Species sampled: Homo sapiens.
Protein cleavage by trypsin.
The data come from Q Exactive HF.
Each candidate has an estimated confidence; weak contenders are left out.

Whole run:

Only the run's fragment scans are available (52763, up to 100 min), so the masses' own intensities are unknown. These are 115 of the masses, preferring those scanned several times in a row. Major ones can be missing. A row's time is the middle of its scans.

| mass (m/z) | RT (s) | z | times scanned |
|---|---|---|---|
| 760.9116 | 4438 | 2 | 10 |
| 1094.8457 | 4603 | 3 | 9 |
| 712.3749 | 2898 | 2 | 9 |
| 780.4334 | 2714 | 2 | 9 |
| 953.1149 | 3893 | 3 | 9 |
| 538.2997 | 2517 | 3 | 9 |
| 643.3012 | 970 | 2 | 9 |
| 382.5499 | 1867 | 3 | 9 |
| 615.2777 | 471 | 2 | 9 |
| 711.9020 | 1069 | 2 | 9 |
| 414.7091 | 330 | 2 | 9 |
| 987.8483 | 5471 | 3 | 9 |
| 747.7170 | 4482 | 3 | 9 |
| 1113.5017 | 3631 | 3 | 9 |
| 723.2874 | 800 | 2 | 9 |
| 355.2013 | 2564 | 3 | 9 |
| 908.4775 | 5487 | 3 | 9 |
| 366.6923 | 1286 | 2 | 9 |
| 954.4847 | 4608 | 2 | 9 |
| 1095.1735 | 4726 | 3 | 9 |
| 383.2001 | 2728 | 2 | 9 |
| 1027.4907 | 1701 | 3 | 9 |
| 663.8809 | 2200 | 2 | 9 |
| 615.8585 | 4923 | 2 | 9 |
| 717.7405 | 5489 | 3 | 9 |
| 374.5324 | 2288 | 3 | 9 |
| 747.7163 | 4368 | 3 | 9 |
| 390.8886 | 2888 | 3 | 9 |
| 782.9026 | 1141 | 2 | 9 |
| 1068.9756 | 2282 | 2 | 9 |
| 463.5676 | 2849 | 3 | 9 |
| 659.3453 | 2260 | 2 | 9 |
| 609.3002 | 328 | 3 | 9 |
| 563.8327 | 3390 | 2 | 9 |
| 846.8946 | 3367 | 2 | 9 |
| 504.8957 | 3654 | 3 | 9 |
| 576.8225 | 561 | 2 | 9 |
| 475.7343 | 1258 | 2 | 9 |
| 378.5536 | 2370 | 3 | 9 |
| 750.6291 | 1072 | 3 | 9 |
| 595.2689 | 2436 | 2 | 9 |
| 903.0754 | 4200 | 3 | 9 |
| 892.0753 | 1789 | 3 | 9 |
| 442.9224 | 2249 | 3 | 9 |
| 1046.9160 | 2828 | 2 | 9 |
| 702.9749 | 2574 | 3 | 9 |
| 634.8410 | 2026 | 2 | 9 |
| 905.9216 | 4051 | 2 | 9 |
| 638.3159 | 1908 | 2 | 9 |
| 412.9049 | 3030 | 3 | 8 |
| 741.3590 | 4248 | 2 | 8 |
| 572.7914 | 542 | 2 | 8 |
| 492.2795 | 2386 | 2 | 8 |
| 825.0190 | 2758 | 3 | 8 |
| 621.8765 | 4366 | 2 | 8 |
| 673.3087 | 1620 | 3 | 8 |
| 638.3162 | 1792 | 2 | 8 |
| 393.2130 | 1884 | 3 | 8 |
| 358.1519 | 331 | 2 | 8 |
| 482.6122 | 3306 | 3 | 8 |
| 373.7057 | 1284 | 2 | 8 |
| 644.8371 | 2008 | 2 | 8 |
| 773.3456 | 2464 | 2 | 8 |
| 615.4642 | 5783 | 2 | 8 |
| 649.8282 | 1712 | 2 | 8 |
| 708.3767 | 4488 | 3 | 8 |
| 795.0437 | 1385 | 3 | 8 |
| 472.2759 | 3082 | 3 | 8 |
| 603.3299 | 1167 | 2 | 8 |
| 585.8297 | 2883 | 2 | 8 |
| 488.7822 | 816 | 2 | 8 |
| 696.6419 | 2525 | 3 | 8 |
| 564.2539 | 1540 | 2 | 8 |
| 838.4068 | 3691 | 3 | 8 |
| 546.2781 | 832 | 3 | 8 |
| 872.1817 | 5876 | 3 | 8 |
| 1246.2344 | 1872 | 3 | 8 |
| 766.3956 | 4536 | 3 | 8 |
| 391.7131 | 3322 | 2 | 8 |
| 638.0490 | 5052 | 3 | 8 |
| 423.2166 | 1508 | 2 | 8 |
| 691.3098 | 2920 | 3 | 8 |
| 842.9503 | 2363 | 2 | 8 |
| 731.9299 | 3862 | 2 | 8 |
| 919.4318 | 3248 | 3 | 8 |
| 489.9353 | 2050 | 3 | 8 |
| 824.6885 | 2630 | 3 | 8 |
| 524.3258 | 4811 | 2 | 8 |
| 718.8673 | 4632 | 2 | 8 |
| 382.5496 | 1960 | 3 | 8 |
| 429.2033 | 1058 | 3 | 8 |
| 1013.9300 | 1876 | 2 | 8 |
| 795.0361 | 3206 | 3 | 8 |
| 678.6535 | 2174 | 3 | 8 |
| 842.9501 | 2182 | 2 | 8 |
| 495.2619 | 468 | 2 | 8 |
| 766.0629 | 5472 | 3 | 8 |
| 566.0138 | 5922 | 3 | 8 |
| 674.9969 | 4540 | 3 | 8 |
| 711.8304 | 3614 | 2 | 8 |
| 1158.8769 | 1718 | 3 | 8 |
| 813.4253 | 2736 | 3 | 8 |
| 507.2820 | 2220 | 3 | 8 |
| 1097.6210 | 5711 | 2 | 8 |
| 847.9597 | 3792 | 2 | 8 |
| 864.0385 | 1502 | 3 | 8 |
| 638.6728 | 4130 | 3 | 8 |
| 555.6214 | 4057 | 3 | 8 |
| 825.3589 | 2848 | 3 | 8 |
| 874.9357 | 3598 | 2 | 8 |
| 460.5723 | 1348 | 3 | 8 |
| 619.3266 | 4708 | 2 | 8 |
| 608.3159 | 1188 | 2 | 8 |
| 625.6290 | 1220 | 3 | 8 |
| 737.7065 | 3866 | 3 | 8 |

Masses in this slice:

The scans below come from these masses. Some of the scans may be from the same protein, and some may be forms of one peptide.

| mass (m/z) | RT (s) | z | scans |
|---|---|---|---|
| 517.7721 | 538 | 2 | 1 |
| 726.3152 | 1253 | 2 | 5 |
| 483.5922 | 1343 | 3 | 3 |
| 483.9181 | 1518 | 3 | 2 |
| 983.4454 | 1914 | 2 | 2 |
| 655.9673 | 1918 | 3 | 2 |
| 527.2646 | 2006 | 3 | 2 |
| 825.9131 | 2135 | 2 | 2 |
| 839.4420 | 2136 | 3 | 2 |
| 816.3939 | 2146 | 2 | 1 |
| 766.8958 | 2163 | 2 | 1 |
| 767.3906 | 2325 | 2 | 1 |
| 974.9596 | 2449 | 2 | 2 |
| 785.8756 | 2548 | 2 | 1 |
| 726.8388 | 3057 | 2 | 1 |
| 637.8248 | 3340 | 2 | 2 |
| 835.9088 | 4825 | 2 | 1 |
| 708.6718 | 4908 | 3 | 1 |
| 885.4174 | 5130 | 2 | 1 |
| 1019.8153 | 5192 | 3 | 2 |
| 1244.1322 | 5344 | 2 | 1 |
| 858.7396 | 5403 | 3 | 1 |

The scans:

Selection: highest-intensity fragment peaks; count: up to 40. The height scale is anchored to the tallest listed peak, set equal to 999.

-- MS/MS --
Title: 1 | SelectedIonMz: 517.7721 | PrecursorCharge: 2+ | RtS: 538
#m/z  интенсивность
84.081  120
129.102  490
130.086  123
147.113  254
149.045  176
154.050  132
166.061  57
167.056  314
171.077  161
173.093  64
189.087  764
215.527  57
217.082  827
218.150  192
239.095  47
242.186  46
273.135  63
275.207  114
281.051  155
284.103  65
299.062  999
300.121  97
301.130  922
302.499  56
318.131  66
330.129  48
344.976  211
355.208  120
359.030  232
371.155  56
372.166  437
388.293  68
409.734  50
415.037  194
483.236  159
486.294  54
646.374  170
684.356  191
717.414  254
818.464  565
Annotated peaks: y(1) +K = 147.11 | y(2) +K = 275.21 | y(3) +L = 388.29 | y(5) +EE = 646.37 | y(6) +A = 717.41 | y(7) +T = 818.46 | y(7)^2 = 409.73 | b(2) +SE = 217.08 | b(3) +T = 318.13 | y(1)-H2O = 129.10 | y(1)-NH3 = 130.09 | b(3)-H2O = 300.12 | b(4)-H2O = 371.16 | a(2) = 189.09 | internal AEE = 330.13 | immonium K-NH3 = 84.08
Suggested sequence: SETAEELKK
Confidence: secure, 99%
Other candidates: nothing close

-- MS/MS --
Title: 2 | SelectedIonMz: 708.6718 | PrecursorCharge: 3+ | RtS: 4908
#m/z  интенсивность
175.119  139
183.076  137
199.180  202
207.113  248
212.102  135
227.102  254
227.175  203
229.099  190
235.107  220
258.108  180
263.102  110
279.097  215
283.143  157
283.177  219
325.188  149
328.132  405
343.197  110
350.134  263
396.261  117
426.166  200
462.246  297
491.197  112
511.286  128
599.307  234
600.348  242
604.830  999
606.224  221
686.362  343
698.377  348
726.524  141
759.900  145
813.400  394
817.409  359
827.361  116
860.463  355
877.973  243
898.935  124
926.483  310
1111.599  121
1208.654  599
Annotated peaks: y(1) +R = 175.12 | y(3) +WT = 462.25 | y(4) +H = 599.31 | y(5) +V = 698.38 | y(6) +D = 813.40 | y(7) +I = 926.48 | y(9) +GK = 1111.60 | y(10) +P = 1208.65 | y(10)^2 = 604.83 | y(11)^2 +Y = 686.36 | y(12)^2 +F = 759.90 | y(13)^2 +D = 817.41 | y(14)^2 +Y = 898.94 | b(3) +C(+39.99)LA = 328.13 | b(4) +Y = 491.20 | b(5) +D = 606.22 | a(2) = 229.10 | internal AY-CO = 207.11 | internal AY = 235.11 | internal DF = 263.10 | internal YD = 279.10 | internal PGK = 283.18 | internal AYD = 350.13 | internal PGKI = 396.26 | internal YDF = 426.17 | internal PGKID = 511.29
Suggested sequence: C(+39.99)LAYDFYPGKIDVHWTR
Confidence: favoured, 70%
Other candidates: nothing close

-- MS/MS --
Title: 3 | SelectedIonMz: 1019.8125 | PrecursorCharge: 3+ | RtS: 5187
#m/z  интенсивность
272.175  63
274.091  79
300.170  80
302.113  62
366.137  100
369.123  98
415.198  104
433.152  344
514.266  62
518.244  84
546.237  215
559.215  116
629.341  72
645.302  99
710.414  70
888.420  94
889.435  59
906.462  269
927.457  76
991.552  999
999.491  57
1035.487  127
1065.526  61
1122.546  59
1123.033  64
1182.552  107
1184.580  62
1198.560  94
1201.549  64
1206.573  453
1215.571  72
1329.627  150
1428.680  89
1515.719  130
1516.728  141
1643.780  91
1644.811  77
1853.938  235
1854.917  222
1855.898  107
Annotated peaks: y(4) = 629.34 | y(7) +SGD = 888.42 | y(8) +F = 1035.49 | y(8)^2 = 518.24 | y(9) +F = 1182.55 | y(10) +F = 1329.63 | y(11) +V = 1428.68 | y(12) +S = 1515.72 | y(13) +Q = 1643.78 | y(15) +PI = 1853.94 | y(15)^2 = 927.46 | y(18)^2 +TC(+57.02)E = 1122.55 | y(20)^2 +PA = 1206.57 | b(3) +MDW = 433.15 | b(4) +L = 546.24 | b(5) +V = 645.30 | internal WL-CO = 272.18 | internal WL = 300.17 | internal DW = 302.11 | internal DWL = 415.20 | internal DWLV = 514.27 | internal PATC(+57.02)E = 559.22 | y(12) isotope = 1516.73
Suggested sequence: MDWLVPATC(+57.02)EPIQSVFFFSGDKYYR as its M+1 isotope
Confidence: probable, 90%
Other candidates: nothing close

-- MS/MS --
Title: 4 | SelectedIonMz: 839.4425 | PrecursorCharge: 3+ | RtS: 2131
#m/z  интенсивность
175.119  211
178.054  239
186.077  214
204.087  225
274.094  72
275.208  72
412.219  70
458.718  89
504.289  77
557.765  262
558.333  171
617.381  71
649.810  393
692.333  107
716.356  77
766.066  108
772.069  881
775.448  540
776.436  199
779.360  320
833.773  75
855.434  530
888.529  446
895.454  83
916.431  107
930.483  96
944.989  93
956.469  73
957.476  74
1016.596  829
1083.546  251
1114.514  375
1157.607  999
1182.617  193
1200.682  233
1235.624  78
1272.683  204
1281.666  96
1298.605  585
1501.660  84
Annotated peaks: y(2) +KK = 275.21 | y(5) +PGE = 558.33 | y(8) +HQ(+0.98)A = 895.45 | y(10) +TS = 1083.55 | y(11) +V = 1182.62 | y(12) +V = 1281.67 | b(7) = 855.43 | b(11) = 1235.62 | prec-NH3^3 = 833.77
Suggested sequence: NILDRQDPPSVVVTSHQ(+0.98)APGEKK
Confidence: probable, 85%
Other candidates: nothing close

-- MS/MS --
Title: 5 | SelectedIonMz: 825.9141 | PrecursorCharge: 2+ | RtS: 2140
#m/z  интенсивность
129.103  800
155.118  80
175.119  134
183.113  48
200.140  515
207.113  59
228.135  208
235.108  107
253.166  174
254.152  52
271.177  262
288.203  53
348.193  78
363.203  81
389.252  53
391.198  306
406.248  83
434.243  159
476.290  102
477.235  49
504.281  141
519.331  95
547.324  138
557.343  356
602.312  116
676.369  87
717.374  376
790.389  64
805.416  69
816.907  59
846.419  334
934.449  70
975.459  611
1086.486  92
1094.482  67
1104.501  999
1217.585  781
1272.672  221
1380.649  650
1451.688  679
Annotated peaks: y(1) +R = 175.12 | y(2) +L = 288.20 | y(3) +T = 389.25 | y(5) +PA = 557.34 | y(6) +C(+57.02) = 717.37 | y(7) +E = 846.42 | y(8) +E = 975.46 | y(9) +E = 1104.50 | y(10) +L = 1217.59 | y(11) +Y = 1380.65 | y(12) +A = 1451.69 | y(13)^2 +K = 790.39 | b(2) +AK = 200.14 | b(3) +A = 271.18 | b(4) +Y = 434.24 | b(5) +L = 547.32 | b(6) +E = 676.37 | b(7) +E = 805.42 | b(8) +E = 934.45 | b(9) +C(+57.02) = 1094.48 | y(9)-H2O = 1086.49 | b(2)-NH3 = 183.11 | b(3)-H2O = 253.17 | b(3)-NH3 = 254.15 | a(4) = 406.25 | a(5) = 519.33 | prec-H2O^2 = 816.91 | internal AY-CO = 207.11 | internal AY = 235.11 | internal AYL = 348.19 | internal KAY = 363.20 | internal KAYL = 476.29 | internal AYLE = 477.24
Suggested sequence: AKAYLEEEC(+57.02)PATLR
Confidence: secure, 99%
Other candidates: nothing close

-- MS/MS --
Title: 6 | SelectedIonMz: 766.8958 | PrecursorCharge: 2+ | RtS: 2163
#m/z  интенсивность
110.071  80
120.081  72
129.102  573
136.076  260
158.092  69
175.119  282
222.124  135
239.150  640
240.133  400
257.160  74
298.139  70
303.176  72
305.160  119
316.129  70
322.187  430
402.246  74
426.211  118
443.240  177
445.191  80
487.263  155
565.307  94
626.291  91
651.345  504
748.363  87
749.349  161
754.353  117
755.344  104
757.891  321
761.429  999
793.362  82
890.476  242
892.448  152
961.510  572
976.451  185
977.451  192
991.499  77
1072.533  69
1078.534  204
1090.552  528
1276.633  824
Annotated peaks: y(1) +R = 175.12 | y(2) +Q = 303.18 | y(3) +V = 402.25 | y(4) +Y = 565.31 | y(6) +PV = 761.43 | y(7) +E = 890.48 | y(8) +A = 961.51 | y(9) +E = 1090.55 | y(10) +W = 1276.63 | b(2) +QK = 257.16 | b(3) +W = 443.24 | y(1)-NH3 = 158.09 | y(9)-H2O = 1072.53 | b(2)-H2O = 239.15 | b(2)-NH3 = 240.13 | b(3)-NH3 = 426.21 | b(5)-NH3 = 626.29 | b(6)-H2O = 754.35 | prec-H2O^2 = 757.89 | internal AEP = 298.14 | internal WE = 316.13 | immonium Y = 136.08
Suggested sequence: QKWEAEPVYVQR
Confidence: secure, 99%
Other candidates: nothing close

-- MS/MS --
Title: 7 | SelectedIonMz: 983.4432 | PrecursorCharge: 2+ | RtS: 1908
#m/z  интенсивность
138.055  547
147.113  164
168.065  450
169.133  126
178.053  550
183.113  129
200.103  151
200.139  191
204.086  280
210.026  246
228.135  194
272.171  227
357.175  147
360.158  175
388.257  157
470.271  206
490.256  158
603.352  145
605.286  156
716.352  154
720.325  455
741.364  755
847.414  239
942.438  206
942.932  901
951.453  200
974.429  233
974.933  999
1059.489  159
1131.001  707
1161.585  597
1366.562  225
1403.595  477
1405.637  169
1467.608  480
Annotated peaks: y(1) +K = 147.11 | y(3) +LQ = 388.26 | y(5) +SQ = 603.35 | y(7) +Q(+0.98)D = 847.41 | y(9) +WK = 1161.59 | y(11) +ED = 1405.64 | b(2) +QV = 228.14 | b(3) +E = 357.18 | a(2) = 200.14 | prec-H2O^2 = 974.43 | prec-NH3^2 = 974.93
Suggested sequence: QVEGM(+15.99)EDWKQ(+0.98)DSQLQK
Confidence: probable, 90%
Other candidates: nothing close

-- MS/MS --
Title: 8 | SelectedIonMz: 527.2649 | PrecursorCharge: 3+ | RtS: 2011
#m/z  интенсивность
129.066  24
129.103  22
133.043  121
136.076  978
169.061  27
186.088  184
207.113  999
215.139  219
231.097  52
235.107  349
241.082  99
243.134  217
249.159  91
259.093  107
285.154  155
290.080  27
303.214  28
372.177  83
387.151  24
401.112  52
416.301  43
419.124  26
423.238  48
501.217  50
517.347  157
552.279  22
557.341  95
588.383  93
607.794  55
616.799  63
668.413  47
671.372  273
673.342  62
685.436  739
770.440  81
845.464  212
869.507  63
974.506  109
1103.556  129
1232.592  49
Annotated peaks: y(2) +RK = 303.21 | y(3) +L = 416.30 | y(4) +T = 517.35 | y(5) +A = 588.38 | y(6) +P = 685.44 | y(7) +C(+57.02) = 845.46 | y(7)^2 = 423.24 | y(8) +E = 974.51 | y(9) +E = 1103.56 | y(9)^2 = 552.28 | y(10) +E = 1232.59 | y(10)^2 = 616.80 | y(11)^2 +L = 673.34 | b(2) +AY = 235.11 | y(1)-H2O = 129.10 | y(6)-NH3 = 668.41 | y(10)-H2O^2 = 607.79 | a(2) = 207.11 | internal TL = 215.14 | internal EE-CO = 231.10 | internal EE-H2O = 241.08 | internal LE = 243.13 | internal EE = 259.09 | internal EC(+57.02) = 290.08 | internal LEE = 372.18 | internal EEC(+57.02)-H2O = 401.11 | internal EEC(+57.02) = 419.12 | internal LEEE = 501.22 | immonium C(cam) = 133.04 | immonium Y = 136.08
Suggested sequence: AYLEEEC(+57.02)PATLRK
Confidence: secure, 99%
Other candidates: nothing close

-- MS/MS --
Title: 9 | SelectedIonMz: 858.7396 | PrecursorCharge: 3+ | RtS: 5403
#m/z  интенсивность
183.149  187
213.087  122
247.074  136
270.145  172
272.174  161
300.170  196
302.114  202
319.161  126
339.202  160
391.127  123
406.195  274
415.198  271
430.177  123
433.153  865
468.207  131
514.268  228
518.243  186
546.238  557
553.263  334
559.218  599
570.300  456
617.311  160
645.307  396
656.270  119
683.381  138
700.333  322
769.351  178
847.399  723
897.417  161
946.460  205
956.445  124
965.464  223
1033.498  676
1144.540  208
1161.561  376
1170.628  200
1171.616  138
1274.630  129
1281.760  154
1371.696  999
Annotated peaks: y(3) +GDK = 319.16 | y(4) +S = 406.20 | y(5) +F = 553.26 | y(6) +F = 700.33 | y(7) +F = 847.40 | y(8) +V = 946.46 | y(9) +S = 1033.50 | y(10) +Q = 1161.56 | y(11) +I = 1274.63 | y(12) +P = 1371.70 | y(17)^2 = 965.46 | b(2) +MD = 247.07 | b(3) +W = 433.15 | b(4) +L = 546.24 | b(5) +V = 645.31 | y(7)-H2O^2 = 415.20 | y(10)-NH3 = 1144.54 | y(17)-H2O^2 = 956.45 | a(4) = 518.24 | a(5) = 617.31 | internal PAT = 270.15 | internal WL-CO = 272.17 | internal WL = 300.17 | internal DW = 302.11 | internal PIQ = 339.20 | internal TC(+57.02)E = 391.13 | internal PATC(+57.02) = 430.18 | internal DWLV = 514.27 | internal PATC(+57.02)E = 559.22 | internal PATC(+57.02)EP = 656.27
Suggested sequence: MDWLVPATC(+57.02)EPIQSVFFFSGDK
Confidence: secure, 99%
Other candidates: nothing close

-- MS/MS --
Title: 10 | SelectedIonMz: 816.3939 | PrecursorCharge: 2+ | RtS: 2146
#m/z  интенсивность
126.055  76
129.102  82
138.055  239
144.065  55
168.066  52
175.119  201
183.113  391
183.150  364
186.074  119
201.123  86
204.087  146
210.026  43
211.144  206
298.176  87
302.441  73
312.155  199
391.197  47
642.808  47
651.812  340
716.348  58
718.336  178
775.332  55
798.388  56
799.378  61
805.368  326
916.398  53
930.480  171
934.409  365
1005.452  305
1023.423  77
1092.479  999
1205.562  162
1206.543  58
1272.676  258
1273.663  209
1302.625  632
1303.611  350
Annotated peaks: y(1) +R = 175.12 | y(6) = 718.34 | y(7) +S = 805.37 | y(8) +E = 934.41 | y(9) +A = 1005.45 | y(10) +S = 1092.48 | y(11) +I = 1205.56 | y(12) +P = 1302.63 | y(12)^2 = 651.81 | b(2) +VT = 201.12 | y(8)-H2O = 916.40 | y(12)-H2O^2 = 642.81 | b(2)-H2O = 183.11 | b(3)-H2O = 312.16 | internal PI-CO = 183.15 | internal PI = 211.14 | internal PIS = 298.18
Suggested sequence: VTEPISAESGEQ(+0.98)VER
Confidence: probable, 90%
Other candidates: nothing close

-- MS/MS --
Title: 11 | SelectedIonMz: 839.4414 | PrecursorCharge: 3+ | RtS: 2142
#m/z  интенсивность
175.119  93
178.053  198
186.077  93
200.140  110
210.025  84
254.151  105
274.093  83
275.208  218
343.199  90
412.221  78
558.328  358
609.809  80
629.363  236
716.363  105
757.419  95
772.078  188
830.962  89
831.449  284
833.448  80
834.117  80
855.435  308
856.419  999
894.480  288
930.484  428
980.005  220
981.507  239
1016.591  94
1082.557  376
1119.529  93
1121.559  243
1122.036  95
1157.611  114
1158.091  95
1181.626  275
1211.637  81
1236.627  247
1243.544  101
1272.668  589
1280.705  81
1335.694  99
Annotated peaks: y(2) +KK = 275.21 | y(5) +PGE = 558.33 | y(6) +A = 629.36 | y(7) +Q = 757.42 | y(8) +H = 894.48 | y(9) +S = 981.51 | y(10) +T = 1082.56 | y(11) +V = 1181.63 | y(12) +V = 1280.71 | y(16)^2 = 830.96 | b(7) = 856.42 | b(11) = 1236.63 | b(12) +V = 1335.69 | b(18)^2 = 980.01 | b(21)^2 +PGE = 1121.56 | b(10)-H2O = 1119.53 | b(11)-H2O^2 = 609.81 | prec-H2O^3 = 833.45 | internal PGEK = 412.22
Suggested sequence: N(+0.98)ILDRQDPPSVVVTSHQAPGEKK
Confidence: uncertain, 45%
Other candidates: NILDRQ(+0.98)DPPSVVVTSHQAPGEKK (outside chance, 35%)
Positional isomers that this scan does not fully resolve.

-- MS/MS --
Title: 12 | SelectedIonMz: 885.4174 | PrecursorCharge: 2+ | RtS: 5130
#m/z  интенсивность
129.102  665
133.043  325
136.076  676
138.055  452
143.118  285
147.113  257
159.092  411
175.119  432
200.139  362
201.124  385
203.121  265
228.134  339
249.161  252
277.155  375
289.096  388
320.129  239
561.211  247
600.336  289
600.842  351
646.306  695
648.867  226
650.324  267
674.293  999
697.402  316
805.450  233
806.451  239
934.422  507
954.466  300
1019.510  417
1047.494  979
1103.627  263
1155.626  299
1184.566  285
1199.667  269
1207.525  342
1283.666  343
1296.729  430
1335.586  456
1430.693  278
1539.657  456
Annotated peaks: b(4) = 561.21 | b(5) +L = 674.29 | b(8) +PYI = 1047.49 | b(9) +C(+57.02) = 1207.53 | b(10) +Q = 1335.59 | a(1) = 133.04 | immonium Y = 136.08
Suggested sequence: C(+57.02)RDQ(+0.98)LPYIC(+57.02)QFGIV
Confidence: probable, 95%
Other candidates: nothing close

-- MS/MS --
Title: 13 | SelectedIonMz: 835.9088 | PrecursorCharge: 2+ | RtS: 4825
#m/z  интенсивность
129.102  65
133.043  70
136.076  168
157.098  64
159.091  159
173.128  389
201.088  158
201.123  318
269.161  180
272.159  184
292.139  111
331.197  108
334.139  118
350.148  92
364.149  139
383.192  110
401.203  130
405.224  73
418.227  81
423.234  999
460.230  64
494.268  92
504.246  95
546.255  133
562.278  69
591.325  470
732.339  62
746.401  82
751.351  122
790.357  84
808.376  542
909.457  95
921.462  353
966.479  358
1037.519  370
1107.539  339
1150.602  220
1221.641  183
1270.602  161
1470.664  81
Annotated peaks: y(2) +HL = 269.16 | y(4) +PG = 423.23 | y(5) +A = 494.27 | y(6) +P = 591.33 | y(7) +C(+57.02) = 751.35 | y(8) +G = 808.38 | y(9) +L = 921.46 | y(10) +W = 1107.54 | y(11) +Y = 1270.60 | b(2) +SI = 201.12 | b(3) +A = 272.16 | b(4) +Q(+0.98) = 401.20 | y(4)-H2O = 405.22 | b(4)-H2O = 383.19 | b(5)-H2O = 546.26 | b(6)-H2O = 732.34 | a(2) = 173.13 | internal AQ(+0.98) = 201.09 | internal PGH = 292.14 | internal YW = 350.15 | internal AQ(+0.98)Y = 364.15 | internal PAPGH = 460.23 | immonium C(cam) = 133.04 | immonium Y = 136.08 | immonium W = 159.09
Suggested sequence: SIAQ(+0.98)YWLGC(+57.02)PAPGHL
Confidence: probable, 95%
Other candidates: nothing close

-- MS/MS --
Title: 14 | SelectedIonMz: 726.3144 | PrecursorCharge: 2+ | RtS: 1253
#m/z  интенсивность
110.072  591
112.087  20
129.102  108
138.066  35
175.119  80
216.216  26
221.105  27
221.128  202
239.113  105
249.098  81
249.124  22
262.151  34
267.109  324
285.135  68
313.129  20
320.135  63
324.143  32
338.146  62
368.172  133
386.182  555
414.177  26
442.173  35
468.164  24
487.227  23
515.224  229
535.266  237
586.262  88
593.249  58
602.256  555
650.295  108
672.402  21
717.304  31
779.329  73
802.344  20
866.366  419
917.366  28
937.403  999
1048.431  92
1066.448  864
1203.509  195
Annotated peaks: y(1) +R = 175.12 | y(2) +S = 262.15 | y(4) +C(+57.02)I = 535.27 | y(5) +D = 650.30 | y(6) +E = 779.33 | y(7) +S = 866.37 | y(8) +A = 937.40 | y(9) +E = 1066.45 | y(10) +H = 1203.51 | y(10)^2 = 602.26 | b(2) +TF = 249.12 | b(3) +H = 386.18 | b(4) +E = 515.22 | b(5) +A = 586.26 | b(7) +SE = 802.34 | b(8) +D = 917.37 | y(9)-H2O = 1048.43 | y(10)-H2O^2 = 593.25 | b(3)-H2O = 368.17 | a(2) = 221.13 | a(4) = 487.23 | prec-H2O^2 = 717.30 | internal HE-CO = 239.11 | internal HE-H2O = 249.10 | internal HE = 267.11 | internal FH = 285.14 | internal HEA-H2O = 320.14 | internal HEA = 338.15 | internal FHE = 414.18 | immonium H = 110.07 | immonium R-NH3 = 112.09
Suggested sequence: TFHEASEDC(+57.02)ISR
Confidence: secure, 99%
Other candidates: nothing close

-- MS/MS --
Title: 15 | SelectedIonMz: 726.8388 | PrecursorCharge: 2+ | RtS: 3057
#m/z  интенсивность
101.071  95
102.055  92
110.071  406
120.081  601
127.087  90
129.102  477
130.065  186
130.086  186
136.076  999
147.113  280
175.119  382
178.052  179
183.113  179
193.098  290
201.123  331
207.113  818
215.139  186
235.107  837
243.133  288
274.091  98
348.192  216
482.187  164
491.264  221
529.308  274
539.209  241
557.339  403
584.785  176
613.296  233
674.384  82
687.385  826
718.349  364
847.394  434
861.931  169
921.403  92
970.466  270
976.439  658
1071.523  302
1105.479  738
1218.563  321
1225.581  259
Annotated peaks: -
Suggested sequence: unidentified

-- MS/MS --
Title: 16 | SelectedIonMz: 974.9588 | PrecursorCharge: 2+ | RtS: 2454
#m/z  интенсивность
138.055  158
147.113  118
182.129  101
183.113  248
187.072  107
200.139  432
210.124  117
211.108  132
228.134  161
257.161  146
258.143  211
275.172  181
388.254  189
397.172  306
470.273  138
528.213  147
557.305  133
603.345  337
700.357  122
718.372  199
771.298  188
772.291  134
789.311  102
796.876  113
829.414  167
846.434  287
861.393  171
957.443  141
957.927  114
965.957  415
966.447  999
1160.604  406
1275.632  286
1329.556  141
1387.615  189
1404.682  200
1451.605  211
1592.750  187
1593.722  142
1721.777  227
Compared with scan 7, this peptide measures about 16.97 Da lighter. Recurring here: scan 7's b(2), y(1), y(3) and y(5).
Annotated peaks: y(1) +K = 147.11 | y(2) +Q = 275.17 | y(3) +L = 388.25 | y(5) +SQ = 603.35 | y(6) +D = 718.37 | y(7) +Q = 846.43 | y(9) +WK = 1160.60 | y(10) +D = 1275.63 | y(11) +E = 1404.68 | y(13) +GM = 1592.75 | y(13)^2 = 796.88 | y(14) +E = 1721.78 | y(14)^2 = 861.39 | b(2) +QV = 228.13 | b(7) = 789.31 | y(2)-H2O = 257.16 | y(2)-NH3 = 258.14 | y(6)-H2O = 700.36 | y(7)-NH3 = 829.41 | b(2)-H2O = 210.12 | b(2)-NH3 = 211.11 | b(4)-NH3 = 397.17 | b(5)-NH3 = 528.21 | b(7)-H2O = 771.30 | b(7)-NH3 = 772.29 | b(11)-NH3 = 1329.56 | a(2) = 200.14 | prec-H2O^2 = 965.96 | prec-NH3^2 = 966.45 | internal EG = 187.07
Suggested sequence: QVEGMEDWKQDSQLQK
Confidence: secure, 99%
Other candidates: nothing close

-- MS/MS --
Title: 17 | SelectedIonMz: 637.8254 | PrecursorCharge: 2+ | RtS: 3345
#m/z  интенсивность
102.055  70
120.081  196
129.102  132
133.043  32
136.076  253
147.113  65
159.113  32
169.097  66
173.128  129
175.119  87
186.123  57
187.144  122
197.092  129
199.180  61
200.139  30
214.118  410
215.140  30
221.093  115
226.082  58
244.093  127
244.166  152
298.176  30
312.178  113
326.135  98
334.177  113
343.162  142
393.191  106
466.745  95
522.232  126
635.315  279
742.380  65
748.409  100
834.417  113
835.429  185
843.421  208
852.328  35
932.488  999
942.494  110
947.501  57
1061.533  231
Annotated peaks: y(1) +R = 175.12 | y(3) +MS = 393.19 | y(4) +E = 522.23 | y(5) +L = 635.32 | y(6) +I = 748.41 | y(7) +S = 835.43 | y(8) +P = 932.49 | y(8)^2 = 466.75 | y(9) +E = 1061.53 | b(2) +VN = 214.12 | b(3) +E = 343.16 | b(2)-NH3 = 197.09 | b(3)-NH3 = 326.14 | a(2) = 186.12 | internal NE-H2O = 226.08 | internal NE = 244.09 | internal PSI = 298.18 | immonium E = 102.06
Suggested sequence: VNEPSILEMSR
Confidence: secure, 99%
Other candidates: nothing close
Likely also present: YGLVTYATYPK (2+), giving y(1) = 147.11 | b(2) = 221.09 | y(2) = 244.17 | b(3) = 334.18 | y(6) = 742.38 | y(7) = 843.42 | y(8) = 942.49

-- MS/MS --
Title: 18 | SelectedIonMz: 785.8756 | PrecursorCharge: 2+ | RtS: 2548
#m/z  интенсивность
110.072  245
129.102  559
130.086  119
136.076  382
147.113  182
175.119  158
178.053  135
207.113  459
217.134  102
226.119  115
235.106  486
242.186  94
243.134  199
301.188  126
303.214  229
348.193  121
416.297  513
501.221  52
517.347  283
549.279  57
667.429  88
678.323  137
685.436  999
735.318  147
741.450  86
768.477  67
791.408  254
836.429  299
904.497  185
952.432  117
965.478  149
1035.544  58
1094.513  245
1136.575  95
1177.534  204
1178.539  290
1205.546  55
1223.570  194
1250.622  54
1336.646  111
Compared with scan 8, this peptide measures about 9.04 Da lighter. Recurring here: that scan's b(2), y(2), y(3), y(4) and y(6). Shifted by that mass: that scan's y(7) to 836.43, y(8) to 965.48, y(9) to 1094.51, y(10) to 1223.57.
Annotated peaks: y(1) +K = 147.11 | y(2) +R = 303.21 | y(3) +L = 416.30 | y(4) +T = 517.35 | y(6) +PA = 685.44 | y(7) +C(+47.98) = 836.43 | y(8) +E = 965.48 | y(9) +E = 1094.51 | y(10) +E = 1223.57 | y(11) +L = 1336.65 | b(2) +AY = 235.11 | b(3) +L = 348.19 | b(6) +EEE = 735.32 | y(1)-H2O = 129.10 | y(1)-NH3 = 130.09 | y(6)-H2O = 667.43 | y(10)-H2O = 1205.55 | a(2) = 207.11 | internal LE = 243.13 | internal LEEE = 501.22 | immonium Y = 136.08
Suggested sequence: AYLEEEC(+47.98)PATLRK
Confidence: probable, 90%
Other candidates: nothing close

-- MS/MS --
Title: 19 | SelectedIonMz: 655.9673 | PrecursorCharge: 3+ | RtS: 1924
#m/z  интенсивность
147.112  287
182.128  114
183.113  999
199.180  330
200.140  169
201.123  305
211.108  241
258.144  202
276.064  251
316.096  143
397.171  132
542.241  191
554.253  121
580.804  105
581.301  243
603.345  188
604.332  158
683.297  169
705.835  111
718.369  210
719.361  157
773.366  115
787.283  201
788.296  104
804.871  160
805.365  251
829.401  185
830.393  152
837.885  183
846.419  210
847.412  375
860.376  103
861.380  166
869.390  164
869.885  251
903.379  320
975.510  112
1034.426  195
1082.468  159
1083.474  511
Annotated peaks: y(1) +K = 147.11 | y(5) = 604.33 | y(6) +D = 719.36 | y(7) +Q = 847.41 | y(8) +K = 975.51 | y(9)^2 +W = 581.30 | y(13)^2 = 805.37 | y(14)^2 +E = 869.89 | y(2)-H2O = 258.14 | y(7)-H2O = 829.40 | y(7)-NH3 = 830.39 | y(13)-CH4SO^2 = 773.37 | y(14)-CH4SO^2 = 837.89 | y(14)-NH3^2 = 861.38 | b(2)-NH3 = 211.11 | b(4)-NH3 = 397.17 | b(7)-H2O = 787.28 | a(2) = 200.14
Suggested sequence: QVEGM(+15.99)EDWKQDSQLQ(+0.98)K
Confidence: uncertain, 45%
Other candidates: QVEGM(+15.99)EDWKQDSQ(+0.98)LQK (outside chance, 30%); QVEGM(+15.99)EDWKQ(+0.98)DSQLQK (outside chance, 15%)
Positional isomers that this scan does not fully resolve.

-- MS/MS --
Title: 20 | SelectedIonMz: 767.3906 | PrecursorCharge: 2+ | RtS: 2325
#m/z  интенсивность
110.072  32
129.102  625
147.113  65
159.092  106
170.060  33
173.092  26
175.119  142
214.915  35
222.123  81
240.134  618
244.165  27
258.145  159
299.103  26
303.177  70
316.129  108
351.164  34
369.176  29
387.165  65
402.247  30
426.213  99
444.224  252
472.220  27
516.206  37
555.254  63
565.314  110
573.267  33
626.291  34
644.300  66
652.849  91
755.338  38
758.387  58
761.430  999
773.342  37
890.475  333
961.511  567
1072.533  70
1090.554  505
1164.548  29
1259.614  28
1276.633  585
Compared with scan 6, the neutral mass is about 0.99 Da heavier. The peaks in common include scan 6's y(2), y(3), y(4), y(6), y(7), y(8), y(9) and y(10). Shifted by that mass: that scan's b(2) to 258.15, b(3) to 444.22.
Annotated peaks: y(1) +R = 175.12 | y(2) +Q = 303.18 | y(3) +V = 402.25 | y(4) +Y = 565.31 | y(6) +PV = 761.43 | y(7) +E = 890.48 | y(8) +A = 961.51 | y(9) +E = 1090.55 | y(10) +W = 1276.63 | b(2) +Q(+0.98)K = 258.15 | b(3) +W = 444.22 | b(4) +E = 573.27 | b(5) +A = 644.30 | b(6) +E = 773.34 | y(9)-H2O = 1072.53 | y(10)-NH3 = 1259.61 | b(2)-H2O = 240.13 | b(3)-H2O = 426.21 | b(4)-H2O = 555.25 | b(5)-H2O = 626.29 | b(6)-H2O = 755.34 | prec-H2O^2 = 758.39 | internal WE = 316.13 | internal WEA = 387.17 | internal WEAE = 516.21 | immonium W = 159.09
Suggested sequence: Q(+0.98)KWEAEPVYVQR
Confidence: secure, 99%
Other candidates: nothing close

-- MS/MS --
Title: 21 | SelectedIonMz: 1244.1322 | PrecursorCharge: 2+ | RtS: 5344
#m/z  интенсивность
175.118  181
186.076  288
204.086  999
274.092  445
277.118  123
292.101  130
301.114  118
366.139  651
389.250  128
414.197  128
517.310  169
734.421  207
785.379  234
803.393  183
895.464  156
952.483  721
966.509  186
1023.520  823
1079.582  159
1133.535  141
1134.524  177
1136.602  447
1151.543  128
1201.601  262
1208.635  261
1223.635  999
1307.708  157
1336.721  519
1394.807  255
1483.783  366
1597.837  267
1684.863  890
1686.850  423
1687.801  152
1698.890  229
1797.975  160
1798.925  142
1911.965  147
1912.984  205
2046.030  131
Annotated peaks: y(1) +R = 175.12 | y(3) +LT = 389.25 | y(4) +Q = 517.31 | y(7) +NTY = 895.46 | y(8) +G = 952.48 | y(9) +A = 1023.52 | y(10) +L = 1136.60 | y(11) +S = 1223.64 | y(12) +L = 1336.72 | y(13) +F = 1483.78 | y(14) +N = 1597.84 | y(15) +S = 1684.86 | b(2) +EF = 277.12 | b(7) = 803.39 | b(10) +SNF = 1151.54 | b(7)-H2O = 785.38 | b(10)-H2O = 1133.54 | internal GEN = 301.11 | internal LGEN = 414.20
Suggested sequence: EFLGENISNFLSLAGNTYQLTR
Confidence: secure, 99%
Other candidates: nothing close

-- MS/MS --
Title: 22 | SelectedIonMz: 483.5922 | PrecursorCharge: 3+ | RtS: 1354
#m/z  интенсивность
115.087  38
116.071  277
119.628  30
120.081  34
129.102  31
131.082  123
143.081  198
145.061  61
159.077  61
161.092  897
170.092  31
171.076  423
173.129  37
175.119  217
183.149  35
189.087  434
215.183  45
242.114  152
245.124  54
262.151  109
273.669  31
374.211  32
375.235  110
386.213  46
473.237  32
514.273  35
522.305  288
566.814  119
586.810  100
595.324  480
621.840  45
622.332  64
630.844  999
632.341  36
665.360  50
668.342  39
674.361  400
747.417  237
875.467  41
Annotated peaks: y(1) +R = 175.12 | y(2) +S = 262.15 | y(3) +I = 375.24 | y(4) +F = 522.31 | y(6) +PQ = 747.42 | y(6)^2 = 374.21 | y(7) +Q = 875.47 | y(9)^2 +TR = 566.81 | y(10)^2 +G = 595.32 | y(11)^2 +A = 630.84 | y(12)^2 +S = 674.36 | b(2) +TS = 189.09 | y(2)-NH3 = 245.12 | y(10)-NH3^2 = 586.81 | y(11)-H2O^2 = 621.84 | y(11)-NH3^2 = 622.33 | y(12)-H2O^2 = 665.36 | b(2)-H2O = 171.08 | b(3)-H2O = 242.11 | a(2) = 161.09 | internal SA-CO = 131.08 | internal SA = 159.08 | internal TRQ = 386.21 | immonium F = 120.08
Suggested sequence: TSAGTRQPQFISR
Confidence: secure, 99%
Other candidates: nothing close

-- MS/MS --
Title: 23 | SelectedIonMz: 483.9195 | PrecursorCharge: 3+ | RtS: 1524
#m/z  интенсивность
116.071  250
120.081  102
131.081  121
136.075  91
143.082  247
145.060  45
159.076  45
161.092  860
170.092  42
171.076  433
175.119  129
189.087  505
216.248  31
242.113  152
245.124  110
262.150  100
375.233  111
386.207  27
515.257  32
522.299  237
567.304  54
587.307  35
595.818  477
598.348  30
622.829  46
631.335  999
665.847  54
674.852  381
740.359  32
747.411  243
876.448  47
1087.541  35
Against scan 22, the neutral mass is about 0.98 Da heavier. The peaks in common include scan 22's b(2), y(1), y(2), y(3), y(4) and y(6). Moved by the same mass, divided by the ion's charge: scan 22's y(7) to 876.45, y(9)^2 to 567.30, y(10)^2 to 595.82, y(11)^2 to 631.34, y(12)^2 to 674.85.
Annotated peaks: y(1) +R = 175.12 | y(2) +S = 262.15 | y(3) +I = 375.23 | y(4) +F = 522.30 | y(6) +PQ = 747.41 | y(7) +Q(+0.98) = 876.45 | y(9)^2 +TR = 567.30 | y(10)^2 +G = 595.82 | y(11)^2 +A = 631.34 | y(12)^2 +S = 674.85 | b(2) +TS = 189.09 | y(2)-NH3 = 245.12 | y(10)-NH3^2 = 587.31 | y(11)-NH3^2 = 622.83 | y(12)-H2O^2 = 665.85 | b(2)-H2O = 171.08 | b(3)-H2O = 242.11 | a(2) = 161.09 | internal SA-CO = 131.08 | internal SA = 159.08 | immonium F = 120.08
Suggested sequence: TSAGTRQ(+0.98)PQFISR
Confidence: secure, 98%
Other candidates: nothing close

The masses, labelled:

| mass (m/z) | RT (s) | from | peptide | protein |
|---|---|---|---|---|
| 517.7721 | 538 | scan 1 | SETAEELKK | APOL1 |
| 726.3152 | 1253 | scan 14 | TFHEASEDC(+57.02)ISR | CLEC3B |
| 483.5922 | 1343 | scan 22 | TSAGTRQPQFISR | VTN |
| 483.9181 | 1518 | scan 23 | TSAGTRQ(+0.98)PQFISR | VTN |
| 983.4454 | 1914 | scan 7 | QVEGM(+15.99)EDWKQ(+0.98)DSQLQK | AZGP1 |
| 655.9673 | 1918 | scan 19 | QVEGM(+15.99)EDWKQDSQLQ(+0.98)K (site uncertain) | AZGP1 |
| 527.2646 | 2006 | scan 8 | AYLEEEC(+57.02)PATLRK | AZGP1 |
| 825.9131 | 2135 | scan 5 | AKAYLEEEC(+57.02)PATLR | AZGP1 |
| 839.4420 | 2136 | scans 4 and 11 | NILDRQDPPSVVVTSHQ(+0.98)APGEKK | AZGP1 |
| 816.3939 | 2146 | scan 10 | VTEPISAESGEQ(+0.98)VER | APOL1 |
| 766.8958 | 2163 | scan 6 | QKWEAEPVYVQR | AZGP1 |
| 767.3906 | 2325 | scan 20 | Q(+0.98)KWEAEPVYVQR | AZGP1 |
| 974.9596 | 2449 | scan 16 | QVEGMEDWKQDSQLQK | AZGP1 |
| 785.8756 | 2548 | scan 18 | AYLEEEC(+47.98)PATLRK | AZGP1 |
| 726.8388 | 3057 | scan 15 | not assigned | - |
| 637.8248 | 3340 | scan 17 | VNEPSILEMSR | APOL1 |
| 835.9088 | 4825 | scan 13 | SIAQ(+0.98)YWLGC(+57.02)PAPGHL | VTN |
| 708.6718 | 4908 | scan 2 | C(+39.99)LAYDFYPGKIDVHWTR (uncertain) | AZGP1, if the peptide is right |
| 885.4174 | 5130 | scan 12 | C(+57.02)RDQ(+0.98)LPYIC(+57.02)QFGIV | CLEC3B |
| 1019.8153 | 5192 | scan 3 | MDWLVPATC(+57.02)EPIQSVFFFSGDKYYR as its M+1 isotope | VTN |
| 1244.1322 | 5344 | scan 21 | EFLGENISNFLSLAGNTYQLTR | APOL1 |
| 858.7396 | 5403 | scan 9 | MDWLVPATC(+57.02)EPIQSVFFFSGDK | VTN |

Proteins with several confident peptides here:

- Scans 1, 10, 17 and 21: 4 peptides of Apolipoprotein L1 (APOL1, O14791). These scans cover residues 256-277, 306-331 and 365-373 of its 398 residues.
- Scans 3, 9, 13, 22 and 23: 4 peptides of Vitronectin (VTN, P04004). These scans cover residues 325-337, 422-446 and 464-478 of its 478 residues.
- Scans 4, 5, 6, 7, 8, 16, 18, 19 and 20: 5 peptides of Zinc-alpha-2-glycoprotein (AZGP1, P25311). These scans cover residues 76-91, 166-192 and 199-221 of its 298 residues. Scans 2 and 11 may belong here too.
- Scans 12 and 14: 2 peptides of Tetranectin (CLEC3B, P05452). These scans cover residues 90-101 and 189-202 of its 202 residues.